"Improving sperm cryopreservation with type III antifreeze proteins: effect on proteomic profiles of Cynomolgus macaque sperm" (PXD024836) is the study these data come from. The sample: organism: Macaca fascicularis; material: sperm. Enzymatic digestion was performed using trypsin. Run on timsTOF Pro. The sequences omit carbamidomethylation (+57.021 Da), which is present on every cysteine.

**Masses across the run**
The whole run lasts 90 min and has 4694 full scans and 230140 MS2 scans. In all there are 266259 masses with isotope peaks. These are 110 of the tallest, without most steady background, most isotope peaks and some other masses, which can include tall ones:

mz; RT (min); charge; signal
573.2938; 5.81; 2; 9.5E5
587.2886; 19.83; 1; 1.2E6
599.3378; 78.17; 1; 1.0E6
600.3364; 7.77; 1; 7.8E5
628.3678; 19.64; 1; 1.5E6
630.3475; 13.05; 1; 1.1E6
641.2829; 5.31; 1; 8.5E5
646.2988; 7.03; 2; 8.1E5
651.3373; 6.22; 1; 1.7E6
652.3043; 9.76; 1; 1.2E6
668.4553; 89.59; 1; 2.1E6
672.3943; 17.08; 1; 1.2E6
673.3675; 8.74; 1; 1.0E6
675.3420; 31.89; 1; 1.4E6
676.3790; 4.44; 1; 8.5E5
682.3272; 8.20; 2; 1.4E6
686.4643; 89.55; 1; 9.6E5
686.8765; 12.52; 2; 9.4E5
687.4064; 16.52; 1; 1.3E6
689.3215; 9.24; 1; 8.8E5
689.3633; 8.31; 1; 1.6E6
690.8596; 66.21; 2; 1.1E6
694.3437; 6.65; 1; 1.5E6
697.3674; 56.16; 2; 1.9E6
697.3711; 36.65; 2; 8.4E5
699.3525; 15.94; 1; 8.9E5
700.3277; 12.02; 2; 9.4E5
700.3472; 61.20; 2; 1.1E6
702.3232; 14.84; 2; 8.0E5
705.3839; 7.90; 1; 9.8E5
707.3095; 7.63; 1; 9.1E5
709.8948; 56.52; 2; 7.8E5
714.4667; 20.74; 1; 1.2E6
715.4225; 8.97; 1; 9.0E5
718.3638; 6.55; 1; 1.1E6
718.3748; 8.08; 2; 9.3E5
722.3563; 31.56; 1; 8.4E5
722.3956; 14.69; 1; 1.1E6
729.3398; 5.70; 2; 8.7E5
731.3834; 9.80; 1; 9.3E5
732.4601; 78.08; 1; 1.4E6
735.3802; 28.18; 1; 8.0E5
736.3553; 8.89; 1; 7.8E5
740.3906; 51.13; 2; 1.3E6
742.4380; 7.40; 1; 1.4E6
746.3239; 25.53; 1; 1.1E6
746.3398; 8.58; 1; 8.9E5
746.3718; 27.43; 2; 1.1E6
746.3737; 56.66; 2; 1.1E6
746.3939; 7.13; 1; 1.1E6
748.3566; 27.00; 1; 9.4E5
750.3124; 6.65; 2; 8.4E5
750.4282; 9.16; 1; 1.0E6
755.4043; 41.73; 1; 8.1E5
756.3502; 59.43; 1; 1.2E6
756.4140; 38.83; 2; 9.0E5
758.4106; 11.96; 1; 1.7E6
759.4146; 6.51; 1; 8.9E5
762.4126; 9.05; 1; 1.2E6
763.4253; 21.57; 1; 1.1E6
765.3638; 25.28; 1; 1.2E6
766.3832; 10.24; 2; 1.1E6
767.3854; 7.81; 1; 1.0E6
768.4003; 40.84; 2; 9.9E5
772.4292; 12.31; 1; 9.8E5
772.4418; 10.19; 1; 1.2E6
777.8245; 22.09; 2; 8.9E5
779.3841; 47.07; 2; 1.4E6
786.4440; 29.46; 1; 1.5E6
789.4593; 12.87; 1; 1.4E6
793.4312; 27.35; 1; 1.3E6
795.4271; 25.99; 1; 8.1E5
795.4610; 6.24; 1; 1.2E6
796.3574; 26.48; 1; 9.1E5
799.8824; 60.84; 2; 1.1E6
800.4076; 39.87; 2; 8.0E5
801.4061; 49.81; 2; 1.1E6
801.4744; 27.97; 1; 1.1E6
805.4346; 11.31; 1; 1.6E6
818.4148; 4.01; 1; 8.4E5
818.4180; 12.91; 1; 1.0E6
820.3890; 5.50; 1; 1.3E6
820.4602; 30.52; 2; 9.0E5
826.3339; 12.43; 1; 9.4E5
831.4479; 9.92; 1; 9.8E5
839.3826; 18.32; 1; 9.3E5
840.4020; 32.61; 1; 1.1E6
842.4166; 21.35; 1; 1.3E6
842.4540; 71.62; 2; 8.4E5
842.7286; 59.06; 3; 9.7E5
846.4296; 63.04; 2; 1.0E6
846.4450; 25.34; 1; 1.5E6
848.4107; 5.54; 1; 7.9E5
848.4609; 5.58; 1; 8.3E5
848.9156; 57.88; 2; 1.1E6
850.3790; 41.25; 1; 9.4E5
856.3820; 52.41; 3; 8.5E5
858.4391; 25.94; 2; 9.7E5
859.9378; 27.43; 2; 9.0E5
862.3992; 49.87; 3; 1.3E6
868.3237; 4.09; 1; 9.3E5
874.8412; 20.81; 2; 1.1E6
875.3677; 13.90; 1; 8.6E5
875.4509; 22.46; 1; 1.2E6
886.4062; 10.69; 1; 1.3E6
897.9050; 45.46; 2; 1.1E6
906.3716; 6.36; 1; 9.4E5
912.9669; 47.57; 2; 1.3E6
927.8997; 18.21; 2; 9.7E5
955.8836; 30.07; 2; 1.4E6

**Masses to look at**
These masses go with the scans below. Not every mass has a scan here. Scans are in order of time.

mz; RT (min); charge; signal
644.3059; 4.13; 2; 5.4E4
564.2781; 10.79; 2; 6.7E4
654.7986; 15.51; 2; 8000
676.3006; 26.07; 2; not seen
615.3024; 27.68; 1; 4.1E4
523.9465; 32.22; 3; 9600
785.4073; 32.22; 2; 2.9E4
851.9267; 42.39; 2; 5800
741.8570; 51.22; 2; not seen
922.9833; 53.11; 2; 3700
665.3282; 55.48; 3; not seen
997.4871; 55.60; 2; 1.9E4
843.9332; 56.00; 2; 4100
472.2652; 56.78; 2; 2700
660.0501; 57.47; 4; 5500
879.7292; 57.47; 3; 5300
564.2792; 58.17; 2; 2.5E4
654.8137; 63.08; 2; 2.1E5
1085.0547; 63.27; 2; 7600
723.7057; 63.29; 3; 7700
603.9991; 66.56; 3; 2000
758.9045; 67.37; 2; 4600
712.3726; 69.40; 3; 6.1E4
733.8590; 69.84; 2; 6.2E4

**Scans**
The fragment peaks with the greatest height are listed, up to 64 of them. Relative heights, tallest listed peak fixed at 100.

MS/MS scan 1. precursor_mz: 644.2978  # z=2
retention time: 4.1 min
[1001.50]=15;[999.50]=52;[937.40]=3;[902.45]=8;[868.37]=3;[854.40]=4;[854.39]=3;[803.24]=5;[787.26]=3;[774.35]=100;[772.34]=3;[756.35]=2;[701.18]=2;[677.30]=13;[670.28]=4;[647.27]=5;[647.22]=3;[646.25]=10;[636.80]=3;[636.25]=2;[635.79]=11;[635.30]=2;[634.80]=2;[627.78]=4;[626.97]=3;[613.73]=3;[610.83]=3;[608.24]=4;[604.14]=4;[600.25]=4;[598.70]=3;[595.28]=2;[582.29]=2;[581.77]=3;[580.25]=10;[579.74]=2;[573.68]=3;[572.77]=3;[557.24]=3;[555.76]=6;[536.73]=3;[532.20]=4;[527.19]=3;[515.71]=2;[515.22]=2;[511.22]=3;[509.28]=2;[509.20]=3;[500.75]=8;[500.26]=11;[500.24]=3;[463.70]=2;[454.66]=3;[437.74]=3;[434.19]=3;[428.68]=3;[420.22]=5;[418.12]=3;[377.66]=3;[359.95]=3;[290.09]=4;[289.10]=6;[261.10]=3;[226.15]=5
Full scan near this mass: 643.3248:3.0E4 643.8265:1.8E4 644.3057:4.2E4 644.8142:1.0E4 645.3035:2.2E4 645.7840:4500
Labelled peaks:
  420.22 y3
  580.25 y4
  677.30 y5
  774.35 y6
  902.45 y7
  999.50 y8
  500.26 y8^2
  289.10 b2
  868.37 b7
  555.76 y9-17^2
  261.10 a2
  635.30 parent-18^2
  635.79 parent-17^2
  418.12 int(PCC)
Best candidate: CQPKPPCCIK - almost certain

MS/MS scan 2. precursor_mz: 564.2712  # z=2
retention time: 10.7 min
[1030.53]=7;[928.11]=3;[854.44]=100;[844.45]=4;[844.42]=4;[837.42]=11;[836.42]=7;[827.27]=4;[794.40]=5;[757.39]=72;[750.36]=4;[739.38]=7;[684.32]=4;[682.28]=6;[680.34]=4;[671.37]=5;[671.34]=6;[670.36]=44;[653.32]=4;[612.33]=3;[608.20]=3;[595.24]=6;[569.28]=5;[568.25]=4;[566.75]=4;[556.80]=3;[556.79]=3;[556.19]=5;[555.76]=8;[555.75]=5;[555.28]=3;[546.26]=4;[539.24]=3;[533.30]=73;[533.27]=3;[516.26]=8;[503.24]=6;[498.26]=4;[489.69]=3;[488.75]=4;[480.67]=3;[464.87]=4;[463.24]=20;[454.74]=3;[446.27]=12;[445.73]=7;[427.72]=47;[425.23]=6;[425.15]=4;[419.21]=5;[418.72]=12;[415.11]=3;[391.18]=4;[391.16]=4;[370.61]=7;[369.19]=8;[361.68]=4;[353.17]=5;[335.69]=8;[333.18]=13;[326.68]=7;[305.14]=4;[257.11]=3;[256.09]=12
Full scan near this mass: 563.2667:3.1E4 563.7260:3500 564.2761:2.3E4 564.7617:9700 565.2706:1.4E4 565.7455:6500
Labelled peaks:
  333.18 y3
  446.27 y4
  533.30 y5
  670.36 y6
  335.69 y6^2
  757.39 y7
  854.44 y8
  427.72 y8^2
  463.24 y9^2
  595.24 b6
  682.28 b7
  653.32 y6-17
  326.68 y6-18^2
  739.38 y7-18
  836.42 y8-18
  837.42 y8-17
  418.72 y8-18^2
  419.21 y8-17^2
  256.09 b3-18
  555.76 parent-17^2
Best candidate: DSAPSHSISAR - almost certain

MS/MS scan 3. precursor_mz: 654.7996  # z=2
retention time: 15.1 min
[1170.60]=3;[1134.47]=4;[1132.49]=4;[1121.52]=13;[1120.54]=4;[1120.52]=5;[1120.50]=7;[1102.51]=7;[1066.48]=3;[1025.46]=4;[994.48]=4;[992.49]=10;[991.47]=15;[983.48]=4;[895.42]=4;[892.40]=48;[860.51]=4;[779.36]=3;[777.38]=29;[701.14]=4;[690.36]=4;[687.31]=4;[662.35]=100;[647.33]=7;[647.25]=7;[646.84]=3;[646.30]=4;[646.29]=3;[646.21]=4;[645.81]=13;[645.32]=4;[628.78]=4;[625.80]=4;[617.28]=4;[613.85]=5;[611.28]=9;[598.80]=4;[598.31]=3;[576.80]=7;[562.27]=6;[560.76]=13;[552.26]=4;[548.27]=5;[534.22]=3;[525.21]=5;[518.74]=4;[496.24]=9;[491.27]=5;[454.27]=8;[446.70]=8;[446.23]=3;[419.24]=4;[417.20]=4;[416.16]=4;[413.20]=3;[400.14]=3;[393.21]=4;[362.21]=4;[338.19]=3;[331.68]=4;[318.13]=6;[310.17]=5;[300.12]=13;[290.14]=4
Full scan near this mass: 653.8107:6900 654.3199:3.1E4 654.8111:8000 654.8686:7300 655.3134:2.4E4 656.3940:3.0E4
Labelled peaks:
  290.14 y2
  662.35 y5
  331.68 y5^2
  777.38 y6
  892.40 y7
  446.70 y7^2
  991.47 y8
  496.24 y8^2
  1120.52 y9
  560.76 y9^2
  611.28 y10^2
  318.13 b3
  417.20 b4
  647.25 b6
  1134.47 b10
  645.32 y5-17
  1102.51 y9-18
  300.12 b3-18
  646.29 parent-17^2
Best candidate: STEVDDPFKDR - almost certain

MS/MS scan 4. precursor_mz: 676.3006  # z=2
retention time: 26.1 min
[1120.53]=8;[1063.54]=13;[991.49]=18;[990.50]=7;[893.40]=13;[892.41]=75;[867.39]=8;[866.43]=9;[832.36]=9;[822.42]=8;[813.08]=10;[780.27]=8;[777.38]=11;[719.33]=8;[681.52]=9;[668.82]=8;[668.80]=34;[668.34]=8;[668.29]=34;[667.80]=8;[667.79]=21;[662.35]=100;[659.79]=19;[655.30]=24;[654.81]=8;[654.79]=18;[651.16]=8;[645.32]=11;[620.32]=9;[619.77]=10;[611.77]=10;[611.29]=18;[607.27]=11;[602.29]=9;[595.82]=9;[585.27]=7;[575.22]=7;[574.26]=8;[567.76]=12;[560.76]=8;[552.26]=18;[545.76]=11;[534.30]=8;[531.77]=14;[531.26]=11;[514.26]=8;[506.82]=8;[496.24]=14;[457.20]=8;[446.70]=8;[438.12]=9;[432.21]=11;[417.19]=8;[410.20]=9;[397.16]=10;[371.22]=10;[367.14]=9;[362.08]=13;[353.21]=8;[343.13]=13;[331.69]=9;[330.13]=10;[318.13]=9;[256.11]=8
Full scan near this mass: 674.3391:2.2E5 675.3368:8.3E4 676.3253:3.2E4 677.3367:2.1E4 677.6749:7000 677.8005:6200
Compared with scan 3, the neutral mass is about 43.00 Da heavier. Recurring here: scan 3's y6, y7, y7^2, y8, y8^2, y9, y9^2 and y10^2.
Labelled peaks:
  662.35 y5
  331.69 y5^2
  777.38 y6
  892.41 y7
  446.70 y7^2
  991.49 y8
  496.24 y8^2
  1120.53 y9
  560.76 y9^2
  611.29 y10^2
  575.22 b5
  645.32 y5-17
  552.26 y9-17^2
  602.29 y10-18^2
  343.13 b3-18
  667.80 parent-17^2
  330.13 int(VDD)
Best candidate: [Carbamyl]-STEVDDPFKDR - more likely than not

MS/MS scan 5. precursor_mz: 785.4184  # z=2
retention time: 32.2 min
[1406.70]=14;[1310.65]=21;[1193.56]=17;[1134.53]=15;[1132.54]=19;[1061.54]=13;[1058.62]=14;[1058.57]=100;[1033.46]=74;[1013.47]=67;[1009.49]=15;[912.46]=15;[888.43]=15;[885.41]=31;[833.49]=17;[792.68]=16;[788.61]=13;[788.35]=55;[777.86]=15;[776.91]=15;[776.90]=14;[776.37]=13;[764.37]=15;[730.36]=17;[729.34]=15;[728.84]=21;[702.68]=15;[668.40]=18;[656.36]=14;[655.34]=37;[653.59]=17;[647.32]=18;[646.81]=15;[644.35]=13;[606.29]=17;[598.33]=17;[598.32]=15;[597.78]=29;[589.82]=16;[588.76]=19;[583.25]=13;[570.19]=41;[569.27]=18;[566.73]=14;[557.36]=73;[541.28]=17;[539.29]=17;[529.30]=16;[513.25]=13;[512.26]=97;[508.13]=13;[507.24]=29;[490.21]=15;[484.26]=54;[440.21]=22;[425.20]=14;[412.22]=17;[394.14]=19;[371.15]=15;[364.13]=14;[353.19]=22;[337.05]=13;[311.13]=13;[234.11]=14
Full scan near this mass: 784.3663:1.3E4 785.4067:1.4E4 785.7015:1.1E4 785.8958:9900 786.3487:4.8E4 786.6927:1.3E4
Labelled peaks:
  557.36 y5
  1058.57 y9
  598.33 y10^2
  655.34 y11^2
  512.26 b4
  885.41 b7
  1013.47 b8
  507.24 b8^2
  606.29 b10^2
  1310.65 b11
  668.40 y6-17
  589.82 y10-17^2
  1193.56 b10-18
  597.78 b10-17^2
  646.81 b11-18^2
  647.32 b11-17^2
  1406.70 b12-17
  776.91 parent-17^2
Best candidate: FINHPEFQPTVIK - almost certain

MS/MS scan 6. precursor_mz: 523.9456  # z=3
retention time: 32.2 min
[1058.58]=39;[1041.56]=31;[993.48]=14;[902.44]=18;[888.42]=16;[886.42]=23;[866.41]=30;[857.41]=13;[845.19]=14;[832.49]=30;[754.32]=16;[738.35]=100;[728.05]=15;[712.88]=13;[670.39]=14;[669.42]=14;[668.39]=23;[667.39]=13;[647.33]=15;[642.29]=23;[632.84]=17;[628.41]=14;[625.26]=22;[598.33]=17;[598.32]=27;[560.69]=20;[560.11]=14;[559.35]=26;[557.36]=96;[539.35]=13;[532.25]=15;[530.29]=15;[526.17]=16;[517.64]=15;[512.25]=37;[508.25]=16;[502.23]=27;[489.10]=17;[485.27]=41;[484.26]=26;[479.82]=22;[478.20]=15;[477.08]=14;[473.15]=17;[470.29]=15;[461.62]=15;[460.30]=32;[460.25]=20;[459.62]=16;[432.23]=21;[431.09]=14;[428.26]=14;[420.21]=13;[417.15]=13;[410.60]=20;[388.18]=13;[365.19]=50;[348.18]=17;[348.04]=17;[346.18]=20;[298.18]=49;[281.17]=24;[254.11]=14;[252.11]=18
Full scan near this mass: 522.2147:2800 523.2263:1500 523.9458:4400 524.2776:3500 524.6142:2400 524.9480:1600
The same neutral mass as scan 5, at another charge and at about the same time. Shared peaks include scan 5's b4, y5, y9 and y10^2.
Labelled peaks:
  460.30 y4
  557.36 y5
  832.49 y7
  1058.58 y9
  598.32 y10^2
  512.25 b4
  738.35 b6
  539.35 y5-18
  668.39 y6-17
  1041.56 y9-17
  298.18 int(PTV)
  365.19 int(INH)
  478.20 int(NHPE)
  502.23 int(PEFQ)
Best candidate: FINHPEFQPTVIK - highly likely

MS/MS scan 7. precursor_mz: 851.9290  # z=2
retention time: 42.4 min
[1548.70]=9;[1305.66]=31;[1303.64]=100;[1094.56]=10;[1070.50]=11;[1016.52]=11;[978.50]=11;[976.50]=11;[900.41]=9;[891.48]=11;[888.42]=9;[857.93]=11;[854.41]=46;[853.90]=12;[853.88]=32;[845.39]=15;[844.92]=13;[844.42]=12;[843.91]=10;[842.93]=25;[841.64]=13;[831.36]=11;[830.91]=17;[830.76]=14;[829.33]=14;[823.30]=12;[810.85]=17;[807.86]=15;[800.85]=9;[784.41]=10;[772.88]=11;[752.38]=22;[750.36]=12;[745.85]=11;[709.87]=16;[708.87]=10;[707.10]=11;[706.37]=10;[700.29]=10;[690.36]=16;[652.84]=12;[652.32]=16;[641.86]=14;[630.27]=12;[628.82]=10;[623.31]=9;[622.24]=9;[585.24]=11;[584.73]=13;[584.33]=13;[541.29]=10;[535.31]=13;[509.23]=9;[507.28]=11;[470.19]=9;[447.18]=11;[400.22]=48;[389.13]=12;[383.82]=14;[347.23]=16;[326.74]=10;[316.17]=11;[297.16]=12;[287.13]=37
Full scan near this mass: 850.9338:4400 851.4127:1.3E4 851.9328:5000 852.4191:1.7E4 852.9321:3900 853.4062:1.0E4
Labelled peaks:
  347.23 y3
  976.50 y8
  1303.64 y11
  652.32 y11^2
  708.87 y12^2
  287.13 b3
  400.22 b4
  585.24 int(PTEEQ)
Best candidate: TGQIPTEEQVSWLSK - about even

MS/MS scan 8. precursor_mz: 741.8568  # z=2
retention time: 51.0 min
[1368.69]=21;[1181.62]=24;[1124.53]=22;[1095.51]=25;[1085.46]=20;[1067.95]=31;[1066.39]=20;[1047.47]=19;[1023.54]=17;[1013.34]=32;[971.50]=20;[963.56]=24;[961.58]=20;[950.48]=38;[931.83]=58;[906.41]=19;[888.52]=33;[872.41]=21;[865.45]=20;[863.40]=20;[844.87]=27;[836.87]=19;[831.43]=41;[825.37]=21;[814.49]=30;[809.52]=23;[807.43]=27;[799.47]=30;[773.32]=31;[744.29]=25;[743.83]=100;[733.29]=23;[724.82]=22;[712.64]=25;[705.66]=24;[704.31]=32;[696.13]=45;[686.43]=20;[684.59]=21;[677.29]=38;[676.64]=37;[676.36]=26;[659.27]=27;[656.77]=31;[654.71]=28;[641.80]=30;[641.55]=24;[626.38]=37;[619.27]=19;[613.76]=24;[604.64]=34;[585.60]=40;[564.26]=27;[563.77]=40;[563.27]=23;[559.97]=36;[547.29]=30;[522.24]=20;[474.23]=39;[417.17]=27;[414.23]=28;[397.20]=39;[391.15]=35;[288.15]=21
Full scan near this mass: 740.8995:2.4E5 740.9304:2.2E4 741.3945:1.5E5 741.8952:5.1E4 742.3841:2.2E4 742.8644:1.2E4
Labelled peaks:
  807.43 y7
  1124.53 y10
  641.80 y12^2
  288.15 b3
  619.27 b6
  872.41 b9-64
Best candidate: SISAMEGIM[Oxidation]EALSK - highly likely

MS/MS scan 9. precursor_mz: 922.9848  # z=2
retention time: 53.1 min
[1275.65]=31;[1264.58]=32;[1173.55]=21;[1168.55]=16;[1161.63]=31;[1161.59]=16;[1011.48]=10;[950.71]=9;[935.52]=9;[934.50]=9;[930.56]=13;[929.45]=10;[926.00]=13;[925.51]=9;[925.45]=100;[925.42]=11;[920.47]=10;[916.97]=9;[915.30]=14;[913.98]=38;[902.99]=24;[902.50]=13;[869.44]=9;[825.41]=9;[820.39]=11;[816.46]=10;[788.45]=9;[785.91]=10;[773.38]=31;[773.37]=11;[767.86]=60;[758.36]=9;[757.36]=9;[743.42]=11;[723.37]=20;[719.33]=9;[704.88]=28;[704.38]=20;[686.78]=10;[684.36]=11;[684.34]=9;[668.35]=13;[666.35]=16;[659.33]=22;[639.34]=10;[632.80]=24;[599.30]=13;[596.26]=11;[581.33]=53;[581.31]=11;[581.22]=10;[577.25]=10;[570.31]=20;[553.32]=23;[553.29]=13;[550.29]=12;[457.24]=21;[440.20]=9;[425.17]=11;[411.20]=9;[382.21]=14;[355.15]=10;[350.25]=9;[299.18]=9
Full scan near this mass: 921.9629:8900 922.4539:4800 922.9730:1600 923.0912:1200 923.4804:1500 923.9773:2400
Labelled peaks:
  666.35 y5
  723.37 y6
  935.52 y8
  1161.63 y10
  581.31 y10^2
  1275.65 y11
  457.24 b4
  570.31 b5
  684.36 b6
  440.20 b4-17
  553.29 b5-17
  913.98 parent-18^2
Best candidate: QSQIINPELVGLYSQR - highly likely

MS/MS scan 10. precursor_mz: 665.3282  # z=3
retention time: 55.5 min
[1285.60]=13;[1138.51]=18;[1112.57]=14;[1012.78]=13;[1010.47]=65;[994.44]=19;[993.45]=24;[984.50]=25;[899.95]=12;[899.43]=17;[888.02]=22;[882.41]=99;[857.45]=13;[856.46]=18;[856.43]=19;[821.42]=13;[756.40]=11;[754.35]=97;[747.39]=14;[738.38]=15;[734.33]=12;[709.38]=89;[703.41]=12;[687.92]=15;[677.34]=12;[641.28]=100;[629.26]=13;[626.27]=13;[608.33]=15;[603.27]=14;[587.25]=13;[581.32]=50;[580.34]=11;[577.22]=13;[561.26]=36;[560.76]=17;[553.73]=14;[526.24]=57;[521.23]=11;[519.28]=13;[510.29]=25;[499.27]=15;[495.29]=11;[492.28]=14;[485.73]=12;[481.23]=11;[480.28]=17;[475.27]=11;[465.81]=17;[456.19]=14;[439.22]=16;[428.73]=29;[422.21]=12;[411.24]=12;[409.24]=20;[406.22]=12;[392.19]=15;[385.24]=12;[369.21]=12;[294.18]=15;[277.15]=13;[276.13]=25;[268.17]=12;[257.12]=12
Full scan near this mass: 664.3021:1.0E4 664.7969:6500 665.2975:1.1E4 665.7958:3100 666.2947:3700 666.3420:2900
Labelled peaks:
  439.22 y3
  526.24 y4
  641.28 y5
  754.35 y6
  882.41 y7
  1010.47 y8
  1138.51 y9
  1285.60 y10
  510.29 b5
  581.32 b6
  709.38 b7
  856.46 b8
  984.50 b9
  1112.57 b10
  993.45 y8-17
  560.76 y9-18^2
  561.26 y9-17^2
  734.33 y12-17^2
  492.28 b5-18
  268.17 a3
  257.12 int(QQ)
  480.28 int(PPTLA)
  608.33 int(PPTLAQ)
Best candidate: TPPTLAQFQQQIDSYEK - almost certain

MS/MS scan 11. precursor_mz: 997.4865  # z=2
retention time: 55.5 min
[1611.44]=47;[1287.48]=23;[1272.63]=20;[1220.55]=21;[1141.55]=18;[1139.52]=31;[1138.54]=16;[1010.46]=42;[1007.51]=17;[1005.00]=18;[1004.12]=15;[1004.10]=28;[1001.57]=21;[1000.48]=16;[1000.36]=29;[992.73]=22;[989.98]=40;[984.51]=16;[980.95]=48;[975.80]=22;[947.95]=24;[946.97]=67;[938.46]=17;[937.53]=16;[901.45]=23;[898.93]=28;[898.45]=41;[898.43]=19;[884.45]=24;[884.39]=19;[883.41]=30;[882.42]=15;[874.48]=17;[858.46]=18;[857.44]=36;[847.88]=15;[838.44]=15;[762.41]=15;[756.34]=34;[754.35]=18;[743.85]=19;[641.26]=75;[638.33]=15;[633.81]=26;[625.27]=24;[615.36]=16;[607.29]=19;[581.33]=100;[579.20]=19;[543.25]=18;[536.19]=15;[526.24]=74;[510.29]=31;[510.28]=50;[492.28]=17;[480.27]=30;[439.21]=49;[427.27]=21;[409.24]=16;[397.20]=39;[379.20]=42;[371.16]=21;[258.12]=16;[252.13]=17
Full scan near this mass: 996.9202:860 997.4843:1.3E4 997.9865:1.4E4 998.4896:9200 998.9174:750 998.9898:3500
The same neutral mass as scan 10, in a different charge state and at about the same time. Recurring here: that scan's b6, b9, y3, y4, y6, y7, y8 and y9.
Labelled peaks:
  439.21 y3
  526.24 y4
  754.35 y6
  882.42 y7
  1010.46 y8
  1138.54 y9
  898.45 y15^2
  946.97 y16^2
  397.20 b4
  510.29 b5
  581.33 b6
  984.51 b9
  938.46 y16-17^2
  379.20 b4-18
  492.28 b5-18
  838.44 b8-18
Best candidate: TPPTLAQFQQQIDSYEK - almost certain

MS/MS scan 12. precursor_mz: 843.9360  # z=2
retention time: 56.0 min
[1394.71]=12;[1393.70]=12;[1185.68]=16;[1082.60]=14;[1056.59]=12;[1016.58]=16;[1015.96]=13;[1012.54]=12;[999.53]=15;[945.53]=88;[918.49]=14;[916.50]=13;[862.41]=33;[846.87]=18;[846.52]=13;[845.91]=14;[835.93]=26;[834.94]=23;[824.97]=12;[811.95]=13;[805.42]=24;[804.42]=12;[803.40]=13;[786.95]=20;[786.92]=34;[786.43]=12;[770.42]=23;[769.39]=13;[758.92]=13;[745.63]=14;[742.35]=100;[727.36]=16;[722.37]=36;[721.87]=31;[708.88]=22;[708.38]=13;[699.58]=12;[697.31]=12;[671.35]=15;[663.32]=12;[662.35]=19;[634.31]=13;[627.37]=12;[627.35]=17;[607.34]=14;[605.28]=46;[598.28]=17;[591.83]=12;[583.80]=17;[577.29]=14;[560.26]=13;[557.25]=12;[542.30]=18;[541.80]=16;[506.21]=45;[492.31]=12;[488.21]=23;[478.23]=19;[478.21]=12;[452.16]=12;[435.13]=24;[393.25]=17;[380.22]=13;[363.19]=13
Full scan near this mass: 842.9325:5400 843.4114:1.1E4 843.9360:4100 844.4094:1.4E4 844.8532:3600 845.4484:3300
Labelled peaks:
  393.25 y3
  492.31 y4
  607.34 y5
  945.53 y8
  1082.60 y9
  541.80 y9^2
  708.38 y12^2
  786.43 y14^2
  605.28 b6
  742.35 b7
  598.28 b11^2
  1393.70 b13
  488.21 b5-18
  577.29 a6
  834.94 parent-18^2
  542.30 y9^2 iso1
  1394.71 b13 iso1
Best candidate: DGVYAVHPQLDVVFK - almost certain

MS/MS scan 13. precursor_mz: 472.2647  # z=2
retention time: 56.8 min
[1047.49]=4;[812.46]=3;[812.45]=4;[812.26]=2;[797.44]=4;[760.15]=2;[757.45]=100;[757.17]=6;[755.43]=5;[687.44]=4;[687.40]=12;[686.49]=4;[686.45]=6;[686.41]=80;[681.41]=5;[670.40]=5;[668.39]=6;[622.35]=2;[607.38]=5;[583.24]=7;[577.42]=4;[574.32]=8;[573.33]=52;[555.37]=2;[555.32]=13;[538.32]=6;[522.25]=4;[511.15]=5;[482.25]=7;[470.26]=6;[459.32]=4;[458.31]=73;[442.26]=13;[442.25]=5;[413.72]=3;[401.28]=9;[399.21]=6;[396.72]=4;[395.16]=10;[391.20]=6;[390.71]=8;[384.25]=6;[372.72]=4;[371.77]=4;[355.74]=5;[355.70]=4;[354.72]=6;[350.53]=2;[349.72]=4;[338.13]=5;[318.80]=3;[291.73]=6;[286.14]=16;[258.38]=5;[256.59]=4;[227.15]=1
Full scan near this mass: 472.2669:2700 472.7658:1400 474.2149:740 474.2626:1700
Labelled peaks:
  401.28 y3
  458.31 y4
  573.33 y5
  686.41 y6
  757.45 y7
  555.32 y5-18
  668.39 y6-18
Best candidate: WALDGLLR - almost certain

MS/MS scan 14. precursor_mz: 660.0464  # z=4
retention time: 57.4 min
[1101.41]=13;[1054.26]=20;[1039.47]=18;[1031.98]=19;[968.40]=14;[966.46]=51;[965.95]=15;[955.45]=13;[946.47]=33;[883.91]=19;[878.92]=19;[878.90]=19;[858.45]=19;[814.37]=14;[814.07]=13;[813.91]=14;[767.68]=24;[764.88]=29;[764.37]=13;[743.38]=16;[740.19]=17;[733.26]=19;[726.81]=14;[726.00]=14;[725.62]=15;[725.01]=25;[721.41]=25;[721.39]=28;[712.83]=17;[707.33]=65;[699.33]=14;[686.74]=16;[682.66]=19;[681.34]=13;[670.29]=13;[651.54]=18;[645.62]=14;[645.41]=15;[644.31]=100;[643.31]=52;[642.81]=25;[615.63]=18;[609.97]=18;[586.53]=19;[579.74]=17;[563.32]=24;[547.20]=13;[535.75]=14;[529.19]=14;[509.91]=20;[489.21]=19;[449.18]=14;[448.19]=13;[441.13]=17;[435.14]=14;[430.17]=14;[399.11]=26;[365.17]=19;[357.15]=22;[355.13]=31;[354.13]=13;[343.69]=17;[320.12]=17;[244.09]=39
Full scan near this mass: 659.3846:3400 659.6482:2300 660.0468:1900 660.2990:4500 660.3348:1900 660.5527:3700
Labelled peaks:
  563.32 y4
  721.39 y6
  858.45 y7
  642.81 y11^2
  707.33 y12^2
  878.92 y15^2
  965.95 y17^2
  644.31 y17^3
  320.12 b3
Best candidate: GFDQQMSSMVIEHMASHGTQFLR - highly likely

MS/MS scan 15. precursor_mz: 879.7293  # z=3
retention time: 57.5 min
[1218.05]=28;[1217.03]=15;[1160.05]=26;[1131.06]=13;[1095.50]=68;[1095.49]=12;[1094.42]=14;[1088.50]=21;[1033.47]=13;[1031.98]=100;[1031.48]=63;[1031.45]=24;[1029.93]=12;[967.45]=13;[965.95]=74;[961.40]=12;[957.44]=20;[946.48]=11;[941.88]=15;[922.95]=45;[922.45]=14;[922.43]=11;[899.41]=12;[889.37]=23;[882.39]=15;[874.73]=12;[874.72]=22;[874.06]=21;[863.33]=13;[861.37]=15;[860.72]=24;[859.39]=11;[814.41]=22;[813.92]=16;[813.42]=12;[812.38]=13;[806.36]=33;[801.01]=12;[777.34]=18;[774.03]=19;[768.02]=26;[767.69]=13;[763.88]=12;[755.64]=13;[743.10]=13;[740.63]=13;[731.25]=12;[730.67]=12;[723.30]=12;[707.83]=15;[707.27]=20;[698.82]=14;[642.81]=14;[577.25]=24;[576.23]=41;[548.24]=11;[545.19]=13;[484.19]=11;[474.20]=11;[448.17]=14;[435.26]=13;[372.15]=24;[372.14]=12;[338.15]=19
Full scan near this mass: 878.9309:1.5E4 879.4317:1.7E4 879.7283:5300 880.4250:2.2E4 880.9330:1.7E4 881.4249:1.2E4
Labelled peaks:
  435.26 y3
  642.81 y11^2
  763.88 y13^2
  813.42 y14^2
  922.45 y16^2
  965.95 y17^2
  1031.48 y18^2
  1095.50 y19^2
  1217.03 y21^2
  860.72 y22^3
  576.23 b5
  707.27 b6
  698.82 y12-17^2
  957.44 y17-17^2
  863.33 b8-18
  1094.42 b10-17
  548.24 a5
  874.06 parent-17^3
  813.92 y14^2 iso1
  1031.98 y18^2 iso1
Best candidate: GFDQQMSSMVIEHMASHGTQFLR - highly likely

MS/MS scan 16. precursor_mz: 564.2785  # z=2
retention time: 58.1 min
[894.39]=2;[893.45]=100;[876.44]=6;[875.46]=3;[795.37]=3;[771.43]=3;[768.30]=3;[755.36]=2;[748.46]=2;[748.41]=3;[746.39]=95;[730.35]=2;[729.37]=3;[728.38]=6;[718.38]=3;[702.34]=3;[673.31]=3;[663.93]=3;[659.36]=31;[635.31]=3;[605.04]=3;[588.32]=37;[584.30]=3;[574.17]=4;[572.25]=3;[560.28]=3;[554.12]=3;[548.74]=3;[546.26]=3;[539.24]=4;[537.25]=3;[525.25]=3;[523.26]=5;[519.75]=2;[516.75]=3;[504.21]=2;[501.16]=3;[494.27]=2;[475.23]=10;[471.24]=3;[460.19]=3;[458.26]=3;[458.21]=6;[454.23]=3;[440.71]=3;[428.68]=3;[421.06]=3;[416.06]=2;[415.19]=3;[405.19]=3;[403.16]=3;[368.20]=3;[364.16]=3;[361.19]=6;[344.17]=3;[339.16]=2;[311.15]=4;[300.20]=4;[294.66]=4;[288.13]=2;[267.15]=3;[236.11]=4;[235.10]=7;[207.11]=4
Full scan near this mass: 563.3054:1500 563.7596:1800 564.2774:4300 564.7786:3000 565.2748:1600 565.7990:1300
Labelled peaks:
  361.19 y2
  475.23 y3
  588.32 y4
  294.66 y4^2
  659.36 y5
  746.39 y6
  893.45 y7
  235.10 b2
  344.17 y2-17
  458.21 y3-17
  635.31 b6-18
  207.11 a2
Best candidate: SFFSALNWR - almost certain

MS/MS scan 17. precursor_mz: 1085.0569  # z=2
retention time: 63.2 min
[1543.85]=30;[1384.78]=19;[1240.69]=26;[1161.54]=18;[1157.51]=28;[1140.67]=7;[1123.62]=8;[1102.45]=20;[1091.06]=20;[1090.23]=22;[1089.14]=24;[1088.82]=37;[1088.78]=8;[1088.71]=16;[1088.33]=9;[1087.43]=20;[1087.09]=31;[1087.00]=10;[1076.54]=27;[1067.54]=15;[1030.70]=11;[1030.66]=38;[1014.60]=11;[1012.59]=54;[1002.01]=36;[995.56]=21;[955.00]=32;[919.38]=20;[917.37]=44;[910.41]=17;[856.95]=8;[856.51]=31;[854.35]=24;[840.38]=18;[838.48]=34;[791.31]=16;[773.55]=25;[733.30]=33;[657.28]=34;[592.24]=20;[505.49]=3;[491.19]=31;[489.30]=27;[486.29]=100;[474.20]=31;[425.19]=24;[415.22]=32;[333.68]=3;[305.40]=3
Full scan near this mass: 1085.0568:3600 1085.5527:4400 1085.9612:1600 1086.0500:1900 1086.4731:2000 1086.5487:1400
Labelled peaks:
  486.29 y4
  856.51 y7
  1012.59 y9
  1140.67 y10
  1384.78 y12
  425.19 b3
  1157.51 b10
  995.56 y9-17
  1123.62 y10-17
  1076.54 parent-17^2
Best candidate: NFYTTSAMLQGVLEKPLEK - highly likely

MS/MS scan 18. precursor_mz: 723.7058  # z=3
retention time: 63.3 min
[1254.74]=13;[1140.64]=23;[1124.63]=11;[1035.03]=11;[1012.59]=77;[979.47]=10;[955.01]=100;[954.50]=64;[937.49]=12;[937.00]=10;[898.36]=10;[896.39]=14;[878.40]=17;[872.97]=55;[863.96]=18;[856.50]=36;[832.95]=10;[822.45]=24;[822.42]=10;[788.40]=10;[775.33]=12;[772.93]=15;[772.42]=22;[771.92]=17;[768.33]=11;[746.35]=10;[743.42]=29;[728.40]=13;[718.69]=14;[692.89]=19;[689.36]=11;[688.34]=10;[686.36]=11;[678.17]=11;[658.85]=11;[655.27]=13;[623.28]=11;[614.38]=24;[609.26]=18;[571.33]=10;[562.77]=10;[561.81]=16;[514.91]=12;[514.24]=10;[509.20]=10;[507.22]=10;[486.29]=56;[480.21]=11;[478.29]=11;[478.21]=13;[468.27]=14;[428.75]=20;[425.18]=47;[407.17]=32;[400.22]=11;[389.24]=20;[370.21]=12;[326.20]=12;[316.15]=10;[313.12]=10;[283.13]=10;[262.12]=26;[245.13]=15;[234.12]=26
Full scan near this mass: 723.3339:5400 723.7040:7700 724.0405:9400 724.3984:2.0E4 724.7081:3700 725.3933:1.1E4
The same neutral mass as scan 17, at another charge and at about the same time. Shared peaks include that scan's b3, y4, y7 and y9.
Labelled peaks:
  389.24 y3
  486.29 y4
  614.38 y5
  743.42 y6
  856.50 y7
  428.75 y7^2
  478.29 y8^2
  1012.59 y9
  1140.64 y10
  692.89 y12^2
  728.40 y13^2
  771.92 y14^2
  822.45 y15^2
  872.97 y16^2
  954.50 y17^2
  262.12 b2
  425.18 b3
  468.27 y4-18
  863.96 y16-18^2
  407.17 b3-18
  509.20 b4-17
  609.26 b5-18
  898.36 b8-18
  234.12 a2
  245.13 int(ML)
  772.42 y14^2 iso1
  955.01 y17^2 iso1
Best candidate: NFYTTSAMLQGVLEKPLEK - almost certain

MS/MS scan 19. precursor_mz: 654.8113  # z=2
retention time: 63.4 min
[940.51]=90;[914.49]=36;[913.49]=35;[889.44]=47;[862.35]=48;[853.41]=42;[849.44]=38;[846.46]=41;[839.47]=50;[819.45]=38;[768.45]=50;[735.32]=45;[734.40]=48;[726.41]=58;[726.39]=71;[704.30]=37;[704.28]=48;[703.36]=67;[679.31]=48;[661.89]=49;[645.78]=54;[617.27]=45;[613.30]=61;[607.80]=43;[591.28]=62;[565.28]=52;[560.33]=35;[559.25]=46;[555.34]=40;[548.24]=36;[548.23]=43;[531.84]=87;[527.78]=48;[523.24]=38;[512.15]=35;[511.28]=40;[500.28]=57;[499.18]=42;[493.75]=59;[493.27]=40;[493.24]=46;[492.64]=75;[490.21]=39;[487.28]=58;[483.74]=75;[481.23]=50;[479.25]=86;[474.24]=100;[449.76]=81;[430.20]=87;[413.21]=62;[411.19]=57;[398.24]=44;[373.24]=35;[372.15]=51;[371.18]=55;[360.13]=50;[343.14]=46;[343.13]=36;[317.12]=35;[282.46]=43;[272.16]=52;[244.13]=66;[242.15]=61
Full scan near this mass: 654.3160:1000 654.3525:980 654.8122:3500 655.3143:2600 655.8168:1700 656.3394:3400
Labelled peaks:
  548.24 y5
  474.24 b5
  360.13 y3-18
  617.27 y6-18
  704.30 y7-18
  343.14 b4-18
  913.49 b10-18
  914.49 b10-18 iso1
Best candidate: GMTALLSSLGAQC - about even

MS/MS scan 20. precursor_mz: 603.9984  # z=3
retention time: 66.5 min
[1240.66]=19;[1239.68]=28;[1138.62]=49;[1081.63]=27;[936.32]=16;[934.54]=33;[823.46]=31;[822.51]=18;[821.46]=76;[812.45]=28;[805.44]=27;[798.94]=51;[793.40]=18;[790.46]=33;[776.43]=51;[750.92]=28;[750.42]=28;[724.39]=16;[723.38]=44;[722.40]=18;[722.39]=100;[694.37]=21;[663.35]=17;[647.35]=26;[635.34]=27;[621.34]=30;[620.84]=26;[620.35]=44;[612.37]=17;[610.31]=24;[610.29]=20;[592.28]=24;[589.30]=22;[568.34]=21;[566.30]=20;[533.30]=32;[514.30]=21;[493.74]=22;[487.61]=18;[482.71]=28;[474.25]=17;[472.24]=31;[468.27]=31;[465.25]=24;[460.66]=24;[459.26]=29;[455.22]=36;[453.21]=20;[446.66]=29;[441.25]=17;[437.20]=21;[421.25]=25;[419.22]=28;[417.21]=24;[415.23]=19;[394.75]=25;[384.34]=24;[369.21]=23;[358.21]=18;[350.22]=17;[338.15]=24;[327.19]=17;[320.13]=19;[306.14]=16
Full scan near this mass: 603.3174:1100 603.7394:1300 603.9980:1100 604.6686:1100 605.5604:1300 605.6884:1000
Labelled peaks:
  472.24 y4
  722.39 y6
  821.46 y7
  934.54 y8
  1081.63 y9
  1138.62 y10
  1239.68 y11
  620.35 y11^2
  750.42 y13^2
  798.94 y14^2
  455.22 y4-17
  592.28 y5-17
  459.26 y8-17^2
  306.14 int(FTG)
  419.22 int(LFTG)
  663.35 int(PLFTGF)
  750.92 y13^2 iso1
Best candidate: AAAPLFTGFLVLHAEPR - almost certain

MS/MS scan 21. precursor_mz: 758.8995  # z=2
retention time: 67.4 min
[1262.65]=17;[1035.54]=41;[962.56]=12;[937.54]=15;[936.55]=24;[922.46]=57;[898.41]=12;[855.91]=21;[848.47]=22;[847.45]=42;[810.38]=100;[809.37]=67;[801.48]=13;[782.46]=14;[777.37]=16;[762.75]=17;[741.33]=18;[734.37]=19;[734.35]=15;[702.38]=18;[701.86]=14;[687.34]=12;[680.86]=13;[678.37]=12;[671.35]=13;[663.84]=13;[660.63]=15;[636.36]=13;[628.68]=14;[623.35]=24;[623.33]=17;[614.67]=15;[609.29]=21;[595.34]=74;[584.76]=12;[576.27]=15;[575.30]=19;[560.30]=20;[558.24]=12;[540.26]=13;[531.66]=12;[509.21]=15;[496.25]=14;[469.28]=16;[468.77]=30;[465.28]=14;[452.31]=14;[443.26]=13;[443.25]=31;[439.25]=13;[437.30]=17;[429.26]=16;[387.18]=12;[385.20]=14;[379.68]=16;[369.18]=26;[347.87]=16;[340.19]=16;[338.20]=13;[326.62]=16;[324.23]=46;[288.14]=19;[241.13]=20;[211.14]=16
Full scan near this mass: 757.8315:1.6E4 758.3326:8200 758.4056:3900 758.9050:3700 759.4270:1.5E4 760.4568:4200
Labelled peaks:
  496.25 y3
  809.37 y6
  922.46 y7
  1035.54 y8
  623.35 y10^2
  680.86 y11^2
  369.18 b4
  595.34 b6
  324.23 int(PLI)
  439.25 int(DPLI)
Best candidate: GVDPLIIPTDYWK - almost certain

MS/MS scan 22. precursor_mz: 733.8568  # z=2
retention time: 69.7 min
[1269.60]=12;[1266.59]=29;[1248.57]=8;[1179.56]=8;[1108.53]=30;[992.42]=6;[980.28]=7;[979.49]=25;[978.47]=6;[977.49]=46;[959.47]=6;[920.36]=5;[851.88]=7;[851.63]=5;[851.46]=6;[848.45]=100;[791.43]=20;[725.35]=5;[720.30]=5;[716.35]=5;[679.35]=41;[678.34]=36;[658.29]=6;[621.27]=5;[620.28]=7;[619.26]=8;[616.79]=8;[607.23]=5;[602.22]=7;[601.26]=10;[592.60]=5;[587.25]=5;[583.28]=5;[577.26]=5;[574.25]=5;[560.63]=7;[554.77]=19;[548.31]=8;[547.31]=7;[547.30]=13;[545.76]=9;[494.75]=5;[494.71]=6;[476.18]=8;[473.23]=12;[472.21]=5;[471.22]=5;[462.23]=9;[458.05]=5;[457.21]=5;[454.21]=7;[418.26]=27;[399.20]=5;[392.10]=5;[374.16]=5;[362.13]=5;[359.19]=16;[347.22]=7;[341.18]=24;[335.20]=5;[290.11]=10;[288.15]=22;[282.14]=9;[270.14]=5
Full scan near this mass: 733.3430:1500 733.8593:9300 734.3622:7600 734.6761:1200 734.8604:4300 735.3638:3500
Against scan 8, the neutral mass is about 16.00 Da lighter. Recurring here: that scan's b3 and b6. Shifted by that mass: scan 8's y7 to 791.43, y10 to 1108.53.
Labelled peaks:
  347.22 y3
  418.26 y4
  547.31 y5
  678.34 y6
  791.43 y7
  848.45 y8
  977.49 y9
  1108.53 y10
  554.77 y10^2
  1179.56 y11
  1266.59 y12
  288.15 b3
  359.19 b4
  619.26 b6
  959.47 y9-18
  545.76 y10-18^2
  1248.57 y12-18
  270.14 b3-18
  341.18 b4-18
  472.21 b5-18
  601.26 b6-18
  658.29 b7-18
  725.35 parent-17^2
  290.11 int(SAM)
Best candidate: SISAMEGIMEALSK - almost certain

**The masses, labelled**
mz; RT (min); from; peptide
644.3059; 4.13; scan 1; CQPKPPCCIK
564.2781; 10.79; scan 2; DSAPSHSISAR
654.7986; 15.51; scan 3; STEVDDPFKDR
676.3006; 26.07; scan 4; [Carbamyl]-STEVDDPFKDR (uncertain)
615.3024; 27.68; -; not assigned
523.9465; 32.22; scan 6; FINHPEFQPTVIK
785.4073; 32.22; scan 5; FINHPEFQPTVIK
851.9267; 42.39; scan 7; TGQIPTEEQVSWLSK (uncertain)
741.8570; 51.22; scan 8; SISAMEGIM[Oxidation]EALSK
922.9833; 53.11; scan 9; QSQIINPELVGLYSQR
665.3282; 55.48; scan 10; TPPTLAQFQQQIDSYEK
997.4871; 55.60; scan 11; TPPTLAQFQQQIDSYEK
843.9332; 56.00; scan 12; DGVYAVHPQLDVVFK
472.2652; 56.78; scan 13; WALDGLLR
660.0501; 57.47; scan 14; GFDQQMSSMVIEHMASHGTQFLR
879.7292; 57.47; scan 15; GFDQQMSSMVIEHMASHGTQFLR
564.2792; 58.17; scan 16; SFFSALNWR
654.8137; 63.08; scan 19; GMTALLSSLGAQC (uncertain)
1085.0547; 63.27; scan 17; NFYTTSAMLQGVLEKPLEK
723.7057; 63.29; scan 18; NFYTTSAMLQGVLEKPLEK
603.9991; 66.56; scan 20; AAAPLFTGFLVLHAEPR
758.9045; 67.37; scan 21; GVDPLIIPTDYWK
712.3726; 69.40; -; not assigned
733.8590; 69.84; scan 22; SISAMEGIMEALSK